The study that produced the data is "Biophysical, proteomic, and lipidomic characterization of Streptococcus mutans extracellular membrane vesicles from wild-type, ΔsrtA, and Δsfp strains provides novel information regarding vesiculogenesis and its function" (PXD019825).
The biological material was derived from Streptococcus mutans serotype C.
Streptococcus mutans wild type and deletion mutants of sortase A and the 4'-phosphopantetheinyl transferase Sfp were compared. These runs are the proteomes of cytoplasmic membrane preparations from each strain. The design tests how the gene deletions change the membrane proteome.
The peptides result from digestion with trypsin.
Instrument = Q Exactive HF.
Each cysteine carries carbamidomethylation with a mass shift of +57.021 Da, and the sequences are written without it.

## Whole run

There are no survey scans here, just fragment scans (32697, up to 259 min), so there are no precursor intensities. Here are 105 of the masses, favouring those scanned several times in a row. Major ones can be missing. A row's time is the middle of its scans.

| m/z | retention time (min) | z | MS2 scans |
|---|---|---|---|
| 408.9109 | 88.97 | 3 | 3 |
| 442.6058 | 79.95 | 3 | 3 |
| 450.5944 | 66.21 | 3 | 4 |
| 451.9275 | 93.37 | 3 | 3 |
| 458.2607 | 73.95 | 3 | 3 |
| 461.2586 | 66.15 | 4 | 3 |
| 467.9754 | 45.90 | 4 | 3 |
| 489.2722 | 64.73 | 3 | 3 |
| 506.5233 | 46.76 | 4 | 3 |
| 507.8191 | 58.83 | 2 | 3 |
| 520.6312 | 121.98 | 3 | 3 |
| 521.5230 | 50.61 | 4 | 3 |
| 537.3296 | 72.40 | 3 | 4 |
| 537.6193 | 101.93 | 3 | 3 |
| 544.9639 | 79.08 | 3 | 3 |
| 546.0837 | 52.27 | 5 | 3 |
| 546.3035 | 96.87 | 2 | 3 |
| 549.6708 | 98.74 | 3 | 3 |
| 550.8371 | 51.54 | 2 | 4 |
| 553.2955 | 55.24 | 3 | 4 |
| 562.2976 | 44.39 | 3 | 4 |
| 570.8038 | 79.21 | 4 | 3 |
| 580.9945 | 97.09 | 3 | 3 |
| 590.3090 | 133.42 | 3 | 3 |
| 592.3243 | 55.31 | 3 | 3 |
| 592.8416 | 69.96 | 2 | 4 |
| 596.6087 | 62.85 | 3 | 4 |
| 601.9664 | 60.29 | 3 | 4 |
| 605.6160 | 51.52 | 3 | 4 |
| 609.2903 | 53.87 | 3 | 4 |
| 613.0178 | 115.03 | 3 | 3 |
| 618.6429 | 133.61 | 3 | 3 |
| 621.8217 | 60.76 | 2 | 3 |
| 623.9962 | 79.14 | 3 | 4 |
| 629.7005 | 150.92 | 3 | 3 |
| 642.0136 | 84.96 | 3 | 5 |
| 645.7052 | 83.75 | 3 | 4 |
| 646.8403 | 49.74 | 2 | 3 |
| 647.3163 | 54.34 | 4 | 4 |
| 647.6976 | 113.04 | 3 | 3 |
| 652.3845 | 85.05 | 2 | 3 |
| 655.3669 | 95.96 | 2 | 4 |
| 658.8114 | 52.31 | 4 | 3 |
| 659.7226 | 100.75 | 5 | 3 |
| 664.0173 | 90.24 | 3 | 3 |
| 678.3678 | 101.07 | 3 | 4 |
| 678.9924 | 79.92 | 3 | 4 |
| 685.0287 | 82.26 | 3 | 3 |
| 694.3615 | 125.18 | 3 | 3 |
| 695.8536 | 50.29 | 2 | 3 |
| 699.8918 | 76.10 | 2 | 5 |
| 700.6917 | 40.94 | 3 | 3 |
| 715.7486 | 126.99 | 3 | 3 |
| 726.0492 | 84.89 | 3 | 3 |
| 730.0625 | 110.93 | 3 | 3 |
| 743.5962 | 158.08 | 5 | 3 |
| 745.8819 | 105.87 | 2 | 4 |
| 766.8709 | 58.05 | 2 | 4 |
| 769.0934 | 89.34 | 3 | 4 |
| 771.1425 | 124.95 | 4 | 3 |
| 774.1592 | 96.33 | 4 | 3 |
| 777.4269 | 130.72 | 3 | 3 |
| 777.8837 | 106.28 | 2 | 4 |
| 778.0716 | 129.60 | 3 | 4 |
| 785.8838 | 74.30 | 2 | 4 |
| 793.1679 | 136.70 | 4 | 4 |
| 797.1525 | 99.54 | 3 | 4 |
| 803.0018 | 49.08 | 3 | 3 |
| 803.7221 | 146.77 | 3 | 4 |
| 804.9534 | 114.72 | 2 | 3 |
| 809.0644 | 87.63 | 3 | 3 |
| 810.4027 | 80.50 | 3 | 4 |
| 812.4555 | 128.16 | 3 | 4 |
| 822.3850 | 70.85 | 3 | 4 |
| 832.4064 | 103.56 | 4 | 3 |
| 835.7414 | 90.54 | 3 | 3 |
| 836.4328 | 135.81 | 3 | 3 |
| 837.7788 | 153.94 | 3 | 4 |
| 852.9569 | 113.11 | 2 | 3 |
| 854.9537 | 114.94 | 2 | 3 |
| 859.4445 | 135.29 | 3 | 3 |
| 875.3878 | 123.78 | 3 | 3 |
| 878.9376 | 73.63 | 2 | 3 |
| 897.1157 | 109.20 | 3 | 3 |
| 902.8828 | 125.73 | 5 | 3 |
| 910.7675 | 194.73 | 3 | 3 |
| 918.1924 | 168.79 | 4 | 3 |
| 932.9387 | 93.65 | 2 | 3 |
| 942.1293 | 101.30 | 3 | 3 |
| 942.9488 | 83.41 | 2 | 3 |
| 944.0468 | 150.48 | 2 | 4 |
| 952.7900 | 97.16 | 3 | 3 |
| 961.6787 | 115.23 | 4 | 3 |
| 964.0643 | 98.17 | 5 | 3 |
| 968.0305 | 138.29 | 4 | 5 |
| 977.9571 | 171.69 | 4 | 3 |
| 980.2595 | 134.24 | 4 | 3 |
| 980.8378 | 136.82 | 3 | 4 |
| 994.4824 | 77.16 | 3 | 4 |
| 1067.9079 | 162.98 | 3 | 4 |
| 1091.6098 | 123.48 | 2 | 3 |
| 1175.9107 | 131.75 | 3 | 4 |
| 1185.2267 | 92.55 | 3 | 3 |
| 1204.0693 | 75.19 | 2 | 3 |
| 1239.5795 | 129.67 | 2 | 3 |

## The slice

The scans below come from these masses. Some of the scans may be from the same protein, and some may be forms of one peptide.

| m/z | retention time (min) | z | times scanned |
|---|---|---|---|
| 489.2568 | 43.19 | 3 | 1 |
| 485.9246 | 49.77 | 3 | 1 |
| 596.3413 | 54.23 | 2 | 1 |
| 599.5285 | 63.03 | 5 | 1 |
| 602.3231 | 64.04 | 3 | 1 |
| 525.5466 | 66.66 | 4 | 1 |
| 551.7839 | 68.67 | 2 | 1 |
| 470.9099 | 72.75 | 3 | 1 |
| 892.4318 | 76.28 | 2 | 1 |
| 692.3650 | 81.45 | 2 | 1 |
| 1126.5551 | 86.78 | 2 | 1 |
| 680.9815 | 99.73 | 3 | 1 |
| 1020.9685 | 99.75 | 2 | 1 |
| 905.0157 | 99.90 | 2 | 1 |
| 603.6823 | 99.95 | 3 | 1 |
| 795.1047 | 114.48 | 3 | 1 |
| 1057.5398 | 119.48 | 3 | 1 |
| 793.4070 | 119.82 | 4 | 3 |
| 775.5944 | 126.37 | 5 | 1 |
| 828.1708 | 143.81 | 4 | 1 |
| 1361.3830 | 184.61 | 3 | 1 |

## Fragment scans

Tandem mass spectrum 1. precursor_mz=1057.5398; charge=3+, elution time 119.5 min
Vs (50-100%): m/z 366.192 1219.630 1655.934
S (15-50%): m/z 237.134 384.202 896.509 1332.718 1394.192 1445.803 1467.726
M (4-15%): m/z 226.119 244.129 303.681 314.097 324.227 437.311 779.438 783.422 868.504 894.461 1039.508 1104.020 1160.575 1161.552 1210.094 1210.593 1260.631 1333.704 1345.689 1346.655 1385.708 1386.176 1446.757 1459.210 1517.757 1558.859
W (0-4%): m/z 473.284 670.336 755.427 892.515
Plausible peptides:
#1 HVFPGLTVLENLEMGAFLSNNREENLAR (very likely, 90%)
What each peak is: 366.192 y6²⁺, 237.134 b2, 1394.192 y25²⁺, 1467.726 y26²⁺, 384.202 b3, 1260.631 y22²⁺, 1039.508 y18²⁺, 1160.575 y20²⁺, 1385.708 y25-NH3²⁺, 1345.689 y24²⁺, 1210.593 y21²⁺ 13C, 1459.210 y26-NH3²⁺, 1104.020 y19²⁺, 1210.094 y21²⁺, 473.284 y4

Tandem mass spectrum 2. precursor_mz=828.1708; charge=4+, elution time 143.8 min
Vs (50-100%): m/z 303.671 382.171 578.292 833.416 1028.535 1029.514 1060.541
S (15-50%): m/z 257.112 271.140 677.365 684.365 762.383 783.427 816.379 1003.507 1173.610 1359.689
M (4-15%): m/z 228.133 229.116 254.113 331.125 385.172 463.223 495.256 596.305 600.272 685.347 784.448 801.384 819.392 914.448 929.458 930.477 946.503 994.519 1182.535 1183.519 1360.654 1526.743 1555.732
Plausible peptides:
#1 RAEDIVVMDLQGLTTLTDYFVIMHATNSR (very likely, 90%)
What each peak is: 1029.514 b9, 1028.535 y9, 816.379 y7, 684.365 b6, 783.427 b7, 229.116 y6³⁺, 685.347 y6, 929.458 y8

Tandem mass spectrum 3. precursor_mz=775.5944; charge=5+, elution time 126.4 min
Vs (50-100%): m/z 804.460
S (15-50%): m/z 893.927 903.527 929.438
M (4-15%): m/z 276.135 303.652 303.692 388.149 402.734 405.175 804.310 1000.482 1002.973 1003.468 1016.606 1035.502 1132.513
Plausible peptides: no confident match

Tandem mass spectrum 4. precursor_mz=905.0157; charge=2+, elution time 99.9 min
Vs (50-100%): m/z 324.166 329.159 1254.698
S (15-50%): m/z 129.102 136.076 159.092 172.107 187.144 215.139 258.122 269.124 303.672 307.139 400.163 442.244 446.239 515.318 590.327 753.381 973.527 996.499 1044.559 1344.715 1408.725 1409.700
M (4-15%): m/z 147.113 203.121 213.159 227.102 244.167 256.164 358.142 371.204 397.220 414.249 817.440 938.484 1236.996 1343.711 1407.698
Plausible peptides:
#1 WAAILPLAGVTSNPSIAK (near certain, 99%)
What each peak is: 1254.698 y13, 329.159 b3, 973.527 y10, 442.244 b4, 258.122 b2, 515.318 y5, 159.092 imm(W), 1044.559 y11, 129.102 y1-H2O, 414.249 a4, 256.164 int. AAI, 817.440 y8, 147.113 y1

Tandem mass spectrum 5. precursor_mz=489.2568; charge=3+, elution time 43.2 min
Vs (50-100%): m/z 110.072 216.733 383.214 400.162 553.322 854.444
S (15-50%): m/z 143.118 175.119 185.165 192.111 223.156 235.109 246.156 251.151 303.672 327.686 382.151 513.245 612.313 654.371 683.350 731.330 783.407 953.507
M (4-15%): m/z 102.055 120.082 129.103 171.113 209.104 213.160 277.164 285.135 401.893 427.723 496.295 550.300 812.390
Plausible peptides:
#1 DFHIVAETGIHAR (near certain, 99%)
What each peak is: 400.162 b3, 110.072 imm(H), 383.214 y3, 553.322 y5, 854.444 y8, 654.371 y6, 192.111 y3²⁺, 513.245 b4, 185.165 int. IV-CO, 175.119 y1, 246.156 y2, 223.156 int. HI-CO, 612.313 b5, 235.109 a2, 327.686 y6²⁺, 953.507 y9, 683.350 b6, 783.407 y7, 382.151 b3-H2O, 143.118 int. VA-CO, 251.151 int. HI, 120.082 imm(F), 102.055 imm(E), 277.164 y5²⁺, 285.135 int. FH, 496.295 y4, 427.723 y8²⁺, 171.113 int. VA, 812.390 b7, 213.160 int. IV, 401.893 y11³⁺, 209.104 int. HA

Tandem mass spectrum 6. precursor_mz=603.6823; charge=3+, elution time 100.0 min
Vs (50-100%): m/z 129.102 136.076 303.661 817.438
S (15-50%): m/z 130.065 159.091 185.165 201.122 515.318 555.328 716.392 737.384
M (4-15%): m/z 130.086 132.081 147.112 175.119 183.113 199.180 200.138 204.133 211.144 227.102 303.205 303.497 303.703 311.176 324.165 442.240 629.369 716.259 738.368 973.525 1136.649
Same neutral mass as scan 4, in a different charge state and at about the same time. Recurring here: scan 4's b4, y1, y5, y8 and y10.
Plausible peptides:
#1 WAAILPLAGVTSNPSIAK (very likely, 90%)
What each peak is: 129.102 y1-H2O, 817.438 y8, 515.318 y5, 159.091 imm(W), 201.122 y2-NH3, 555.328 b5, 716.392 y7, 973.525 y10, 147.112 y1, 442.240 b4, 130.086 y1-NH3, 629.369 y6, 200.138 y2-H2O

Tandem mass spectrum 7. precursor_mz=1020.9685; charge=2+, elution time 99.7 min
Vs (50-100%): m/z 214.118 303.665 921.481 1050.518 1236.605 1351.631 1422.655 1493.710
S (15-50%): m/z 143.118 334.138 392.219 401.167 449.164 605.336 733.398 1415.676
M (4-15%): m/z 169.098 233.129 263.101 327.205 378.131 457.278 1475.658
Plausible peptides:
#1 AVDDFAADWESTQGRPYI (near certain, 99%)
What each peak is: 1351.631 y11, 1236.605 y10, 1422.655 y12, 921.481 y8, 1493.710 y13, 1050.518 y9, 605.336 y5, 449.164 int. DDFA, 334.138 int. DFA, 143.118 a2, 392.219 y3, 733.398 y6, 401.167 b4, 263.101 int. DF, 378.131 int. DDF

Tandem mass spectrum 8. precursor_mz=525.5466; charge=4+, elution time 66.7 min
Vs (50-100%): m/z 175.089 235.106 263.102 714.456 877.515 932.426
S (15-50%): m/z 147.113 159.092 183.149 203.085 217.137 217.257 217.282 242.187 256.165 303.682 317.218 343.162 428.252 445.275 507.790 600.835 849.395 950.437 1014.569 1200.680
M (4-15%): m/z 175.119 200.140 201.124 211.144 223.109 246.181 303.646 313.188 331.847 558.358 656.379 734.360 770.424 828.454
Plausible peptides:
#1 AMLKVENLSVHYGVIQAVK (near certain, 99%)
What each peak is: 175.089 a2, 877.515 y8, 714.456 y7, 1014.569 y9, 147.113 y1, 242.187 int. LK, 507.790 y9²⁺, 1200.680 y11, 317.218 y3, 343.162 int. VEN, 428.252 y4-NH3, 203.085 b2, 445.275 y4, 600.835 y11²⁺, 558.358 y5, 246.181 y2, 770.424 y14-NH3²⁺, 201.124 int. LS, 828.454 y15²⁺, 313.188 int. IQA

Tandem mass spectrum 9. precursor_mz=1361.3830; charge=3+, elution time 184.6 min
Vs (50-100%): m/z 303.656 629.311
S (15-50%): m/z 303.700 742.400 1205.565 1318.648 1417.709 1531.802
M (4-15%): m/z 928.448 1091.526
Plausible peptides:
#1 GVQKPEFGLILGSGLGELAEEIENALVLNYADIPNWGR (toss-up, 60%)
What each peak is: 629.311 y5, 742.400 y6, 1318.648 y11, 1205.565 y10, 1417.709 y12, 928.448 y8, 1091.526 y9

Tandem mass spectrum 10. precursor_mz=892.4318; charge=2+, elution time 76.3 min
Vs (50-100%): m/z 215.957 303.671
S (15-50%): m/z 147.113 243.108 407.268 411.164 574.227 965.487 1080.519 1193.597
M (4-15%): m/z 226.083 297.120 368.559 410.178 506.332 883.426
Plausible peptides:
#1 QNANYIDNETDVFLK (near certain, 99%)
What each peak is: 1080.519 y9, 1193.597 y10, 574.227 b5-NH3, 243.108 b2, 407.268 y3, 147.113 y1, 411.164 b4-NH3, 965.487 y8, 506.332 y4, 297.120 b3-NH3, 226.083 b2-NH3, 883.426 prec-H2O²⁺, 410.178 b4-H2O

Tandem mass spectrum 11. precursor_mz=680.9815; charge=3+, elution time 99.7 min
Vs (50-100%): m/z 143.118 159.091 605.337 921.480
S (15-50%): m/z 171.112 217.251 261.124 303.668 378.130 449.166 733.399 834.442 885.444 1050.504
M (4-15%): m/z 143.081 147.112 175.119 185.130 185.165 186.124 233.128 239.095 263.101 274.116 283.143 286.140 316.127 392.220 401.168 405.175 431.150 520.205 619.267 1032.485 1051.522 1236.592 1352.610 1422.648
Same neutral mass as scan 7, in a different charge state and at about the same time. Recurring here: that scan's b4, y3, y5, y6, y8, y9, y10 and y12.
Plausible peptides:
#1 AVDDFAADWESTQGRPYI (near certain, 99%)
What each peak is: 921.480 y8, 605.337 y5, 143.118 a2, 159.091 imm(W), 733.399 y6, 834.442 y7, 171.112 b2, 378.130 int. DDF, 1050.504 y9, 261.124 int. PY, 449.166 int. DDFA, 286.140 b3, 1236.592 y10, 233.128 int. PY-CO, 405.175 int. DFAA, 401.168 b4, 1422.648 y12, 263.101 int. DF, 143.081 int. AA, 619.267 b6, 392.220 y3, 316.127 int. WE

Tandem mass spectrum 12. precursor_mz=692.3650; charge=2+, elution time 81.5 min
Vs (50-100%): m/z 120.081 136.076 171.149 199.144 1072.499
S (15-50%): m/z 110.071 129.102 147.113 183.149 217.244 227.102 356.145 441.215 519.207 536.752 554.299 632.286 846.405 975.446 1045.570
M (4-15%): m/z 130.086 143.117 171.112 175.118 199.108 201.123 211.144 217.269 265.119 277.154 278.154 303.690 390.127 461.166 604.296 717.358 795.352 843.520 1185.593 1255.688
Plausible peptides:
#1 VVLPEEYIYMK (near certain, 99%)
What each peak is: 199.144 b2, 171.149 a2, 136.076 imm(Y), 1072.499 y8, 519.207 int. PEEY, 129.102 y1-H2O, 536.752 y8²⁺, 846.405 y6, 975.446 y7, 356.145 int. PEE, 183.149 int. LP-CO, 227.102 int. PE, 147.113 y1, 441.215 y3, 554.299 y4, 795.352 int. PEEYIY, 717.358 y5, 199.108 int. PE-CO, 130.086 y1-NH3, 1185.593 y9, 277.154 int. YI, 211.144 int. LP, 278.154 y2

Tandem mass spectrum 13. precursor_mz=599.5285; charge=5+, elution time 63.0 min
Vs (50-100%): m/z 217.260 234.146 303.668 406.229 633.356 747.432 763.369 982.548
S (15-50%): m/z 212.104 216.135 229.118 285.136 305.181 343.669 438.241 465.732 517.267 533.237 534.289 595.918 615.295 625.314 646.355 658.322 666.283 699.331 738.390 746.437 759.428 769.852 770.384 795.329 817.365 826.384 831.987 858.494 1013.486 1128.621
Plausible peptides:
#1 MASKDFHIVAETGIHARPATLLVQTASK selected as M+1 (very likely, 90%)
What each peak is: 633.356 y6, 406.229 y4, 234.146 y2, 982.548 y19²⁺, 534.289 y5, 817.365 b7, 533.237 b5, 305.181 y3, 746.437 y7, 517.267 y5-NH3, 831.987 y16²⁺, 285.136 int. FH, 595.918 prec-NH3⁵⁺, 615.295 b11²⁺, 216.135 y2-H2O, 465.732 b8²⁺

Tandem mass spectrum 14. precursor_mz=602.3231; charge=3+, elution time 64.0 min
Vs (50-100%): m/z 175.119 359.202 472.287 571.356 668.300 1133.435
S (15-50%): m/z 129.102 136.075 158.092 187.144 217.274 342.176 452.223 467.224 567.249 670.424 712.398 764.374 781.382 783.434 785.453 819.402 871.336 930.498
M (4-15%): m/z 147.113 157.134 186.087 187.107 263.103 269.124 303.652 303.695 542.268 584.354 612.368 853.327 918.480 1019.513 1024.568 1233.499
Plausible peptides:
#1 KLLQELGNQITDYNR (very likely, 90%)
What each peak is: 668.300 y5, 175.119 y1, 136.075 imm(Y), 452.223 y3, 781.382 y6, 158.092 y1-NH3, 567.249 y4, 1024.568 b9, 612.368 b5

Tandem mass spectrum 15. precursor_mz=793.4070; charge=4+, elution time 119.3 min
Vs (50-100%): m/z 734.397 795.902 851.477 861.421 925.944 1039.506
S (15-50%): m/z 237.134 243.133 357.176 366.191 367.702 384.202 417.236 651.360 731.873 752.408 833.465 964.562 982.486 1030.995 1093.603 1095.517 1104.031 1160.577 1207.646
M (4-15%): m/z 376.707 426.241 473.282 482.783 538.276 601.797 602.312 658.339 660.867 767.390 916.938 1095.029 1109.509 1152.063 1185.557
Same neutral mass as scan 1, at another charge and at about the same time. Shared peaks include that scan's b2, b3, y4, y6²⁺, y18²⁺, y19²⁺ and y20²⁺.
Plausible peptides:
#1 HVFPGLTVLENLEMGAFLSNNREENLAR (near certain, 99%)
What each peak is: 925.944 y16²⁺, 861.421 y15²⁺, 795.902 y14²⁺, 851.477 b8, 1039.506 y18²⁺, 734.397 b7-H2O, 752.408 b7, 1104.031 y19²⁺, 417.236 b8-H2O²⁺, 367.702 b7-H2O²⁺, 982.486 y17²⁺, 651.360 b6, 384.202 b3, 1095.517 y19-NH3²⁺, 1160.577 y20²⁺, 366.191 y6²⁺, 964.562 b9, 833.465 b8-H2O, 1207.646 b11, 237.134 b2, 731.873 y12²⁺, 1030.995 y18-NH3²⁺, 1093.603 b10, 357.176 int. LEN, 243.133 int. LE, 538.276 b5, 916.938 y16-H2O²⁺, 767.390 y13²⁺, 426.241 b8²⁺, 1185.557 y10-NH3, 482.783 b9²⁺, 660.867 b12²⁺, 1152.063 y20-NH3²⁺, 658.339 y11²⁺, 473.282 y4, 601.797 y10²⁺, 376.707 b7²⁺, 1095.029 y19-H2O²⁺

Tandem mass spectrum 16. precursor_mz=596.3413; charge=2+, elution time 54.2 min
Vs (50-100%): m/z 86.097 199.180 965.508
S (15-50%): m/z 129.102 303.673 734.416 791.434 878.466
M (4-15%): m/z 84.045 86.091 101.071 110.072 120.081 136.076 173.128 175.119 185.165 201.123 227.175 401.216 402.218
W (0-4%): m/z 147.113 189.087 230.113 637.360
Plausible peptides:
#1 LISSGPYSIVR (near certain, 99%)
What each peak is: 86.097 imm(L/I), 965.508 y9, 199.180 a2, 878.466 y8, 734.416 y6, 791.434 y7, 227.175 b2, 136.076 imm(Y), 175.119 y1, 201.123 int. IS, 173.128 int. IS-CO, 637.360 y5

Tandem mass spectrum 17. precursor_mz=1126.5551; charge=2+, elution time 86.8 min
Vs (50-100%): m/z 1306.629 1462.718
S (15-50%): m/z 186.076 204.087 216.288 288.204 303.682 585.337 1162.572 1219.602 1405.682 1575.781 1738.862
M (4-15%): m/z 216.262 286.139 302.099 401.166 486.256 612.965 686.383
Plausible peptides:
#1 LDEGVYIGVSGPSYETPAEIR (near certain, 99%)
What each peak is: 1462.718 y14, 1306.629 y12, 1219.602 y11, 1738.862 y16, 1162.572 y10, 288.204 y2, 585.337 y5, 1405.682 y13, 686.383 y6, 302.099 int. DEG, 401.166 int. DEGV, 286.139 int. EGV

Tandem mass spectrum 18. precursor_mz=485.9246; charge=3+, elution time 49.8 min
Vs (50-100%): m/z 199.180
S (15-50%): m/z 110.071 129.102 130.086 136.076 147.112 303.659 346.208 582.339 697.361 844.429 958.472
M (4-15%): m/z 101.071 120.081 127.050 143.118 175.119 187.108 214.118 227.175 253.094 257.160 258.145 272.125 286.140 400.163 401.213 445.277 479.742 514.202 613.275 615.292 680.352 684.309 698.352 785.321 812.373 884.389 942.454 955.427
Plausible peptides:
#1 LIGDVNFDHVAQK (near certain, 99%)
What each peak is: 199.180 a2, 129.102 y1-H2O, 147.112 y1, 958.472 y8, 582.339 y5, 346.208 y3, 844.429 y7, 130.086 y1-NH3, 110.071 imm(H), 697.361 y6, 120.081 imm(F), 227.175 b2, 479.742 y8²⁺, 286.140 int. IGD, 214.118 int. VN, 445.277 y4, 101.071 imm(Q), 258.145 y2-NH3, 400.163 int. FDH, 514.202 int. NFDH, 615.292 y11²⁺, 253.094 int. DH, 272.125 int. GDV, 257.160 y2-H2O

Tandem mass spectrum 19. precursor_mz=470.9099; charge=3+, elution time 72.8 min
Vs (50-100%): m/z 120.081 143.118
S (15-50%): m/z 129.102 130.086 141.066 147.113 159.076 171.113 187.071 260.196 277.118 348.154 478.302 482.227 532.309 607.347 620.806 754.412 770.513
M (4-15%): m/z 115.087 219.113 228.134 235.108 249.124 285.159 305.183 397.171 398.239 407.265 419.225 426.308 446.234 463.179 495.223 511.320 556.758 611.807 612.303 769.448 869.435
Plausible peptides: not identified

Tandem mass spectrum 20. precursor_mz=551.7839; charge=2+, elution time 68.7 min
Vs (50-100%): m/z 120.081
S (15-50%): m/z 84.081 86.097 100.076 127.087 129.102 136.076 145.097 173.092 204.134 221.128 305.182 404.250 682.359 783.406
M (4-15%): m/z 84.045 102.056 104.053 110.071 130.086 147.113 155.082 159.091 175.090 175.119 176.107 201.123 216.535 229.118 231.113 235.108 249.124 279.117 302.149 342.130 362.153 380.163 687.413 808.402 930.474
Plausible peptides:
#1 ATFTMFVTGK (near certain, 99%)
What each peak is: 120.081 imm(F), 305.182 y3, 84.081 imm(K-NH3), 783.406 y7, 129.102 y1-H2O, 145.097 a2, 682.359 y6, 221.128 int. TF-CO, 173.092 b2, 404.250 y4, 204.134 y2, 147.113 y1, 249.124 int. TF, 930.474 y8, 380.163 int. FTM, 231.113 int. TF-H2O, 201.123 int. VT, 130.086 y1-NH3, 104.053 imm(M), 302.149 b3-H2O, 279.117 int. MF, 362.153 int. FTM-H2O, 155.082 b2-H2O

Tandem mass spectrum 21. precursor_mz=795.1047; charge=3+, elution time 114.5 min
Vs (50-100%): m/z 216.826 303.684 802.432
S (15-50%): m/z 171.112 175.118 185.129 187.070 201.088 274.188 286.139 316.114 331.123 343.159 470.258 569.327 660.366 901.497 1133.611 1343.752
Plausible peptides:
#1 GDIIAVLPFGNSVAQVAATGQNIK (very likely, 90%)
What each peak is: 802.432 y8, 470.258 b5, 660.366 y6, 286.139 b3, 569.327 b6, 901.497 y9

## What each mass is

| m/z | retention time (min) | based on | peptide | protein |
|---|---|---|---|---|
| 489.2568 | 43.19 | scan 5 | DFHIVAETGIHAR | ptsH |
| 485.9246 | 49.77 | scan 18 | LIGDVNFDHVAQK | folD |
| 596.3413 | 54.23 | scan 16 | LISSGPYSIVR | Isoprenylcysteine carboxylmethyltransferase family protein (A0AAX1K0X8) |
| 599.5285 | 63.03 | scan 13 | MASKDFHIVAETGIHARPATLLVQTASK selected as M+1 | ptsH |
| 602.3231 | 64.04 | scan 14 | KLLQELGNQITDYNR | Suppressor of fused domain protein (A0AAX1K1F5) |
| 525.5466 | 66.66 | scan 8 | AMLKVENLSVHYGVIQAVK | livF |
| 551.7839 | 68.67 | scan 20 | ATFTMFVTGK | PaaI family thioesterase (A0AAX1K4K6) |
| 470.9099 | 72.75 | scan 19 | unknown | - |
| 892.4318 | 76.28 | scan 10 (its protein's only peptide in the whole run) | QNANYIDNETDVFLK | Cell wall-active antibiotics response LiaF-like C-terminal domain-containing protein (A0AAX1K3A8) (rests on one peptide) |
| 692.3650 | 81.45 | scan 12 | VVLPEEYIYMK | Suppressor of fused domain protein (A0AAX1K1F5) |
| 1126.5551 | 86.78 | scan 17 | LDEGVYIGVSGPSYETPAEIR | Purine nucleoside phosphorylase (A0AAX1K3F8) |
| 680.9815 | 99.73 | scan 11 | AVDDFAADWESTQGRPYI | Fructose-6-phosphate aldolase (A0AAX1JZT7) |
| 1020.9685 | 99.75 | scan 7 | AVDDFAADWESTQGRPYI | Fructose-6-phosphate aldolase (A0AAX1JZT7) |
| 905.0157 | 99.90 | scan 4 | WAAILPLAGVTSNPSIAK | Fructose-6-phosphate aldolase (A0AAX1JZT7) |
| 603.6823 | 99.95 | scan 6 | WAAILPLAGVTSNPSIAK | Fructose-6-phosphate aldolase (A0AAX1JZT7) |
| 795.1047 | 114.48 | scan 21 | GDIIAVLPFGNSVAQVAATGQNIK | 5'-nucleotidase (Q8CVC5) |
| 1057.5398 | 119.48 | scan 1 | HVFPGLTVLENLEMGAFLSNNREENLAR | livF |
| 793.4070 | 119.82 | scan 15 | HVFPGLTVLENLEMGAFLSNNREENLAR | livF |
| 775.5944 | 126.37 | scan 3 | unknown | - |
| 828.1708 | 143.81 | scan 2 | RAEDIVVMDLQGLTTLTDYFVIMHATNSR | rsfS |
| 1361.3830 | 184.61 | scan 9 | GVQKPEFGLILGSGLGELAEEIENALVLNYADIPNWGR (uncertain) | Purine nucleoside phosphorylase (A0AAX1K3F8), if the peptide is right |

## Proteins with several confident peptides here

- Scans 1, 8 and 15: 2 peptides of Branched chain amino acid ABC transporter, ATP-binding protein (livF, Q8DSU4). These scans cover residues 2-20 and 88-115 of its 236 residues.
- Scans 4, 6, 7 and 11: 2 peptides of Fructose-6-phosphate aldolase (IGS65_005455, A0AAX1JZT7). These scans cover residues 16-33 and 205-222 of its 222 residues.
- Scans 5 and 13: 2 peptides of Phosphocarrier protein HPr (ptsH, P45596). These scans cover residues 1-28 of its 87 residues.
- Scans 12 and 14: 2 peptides of Suppressor of fused domain protein (IGS65_007860, A0AAX1K1F5). These scans cover residues 145-155 and 217-231 of its 235 residues.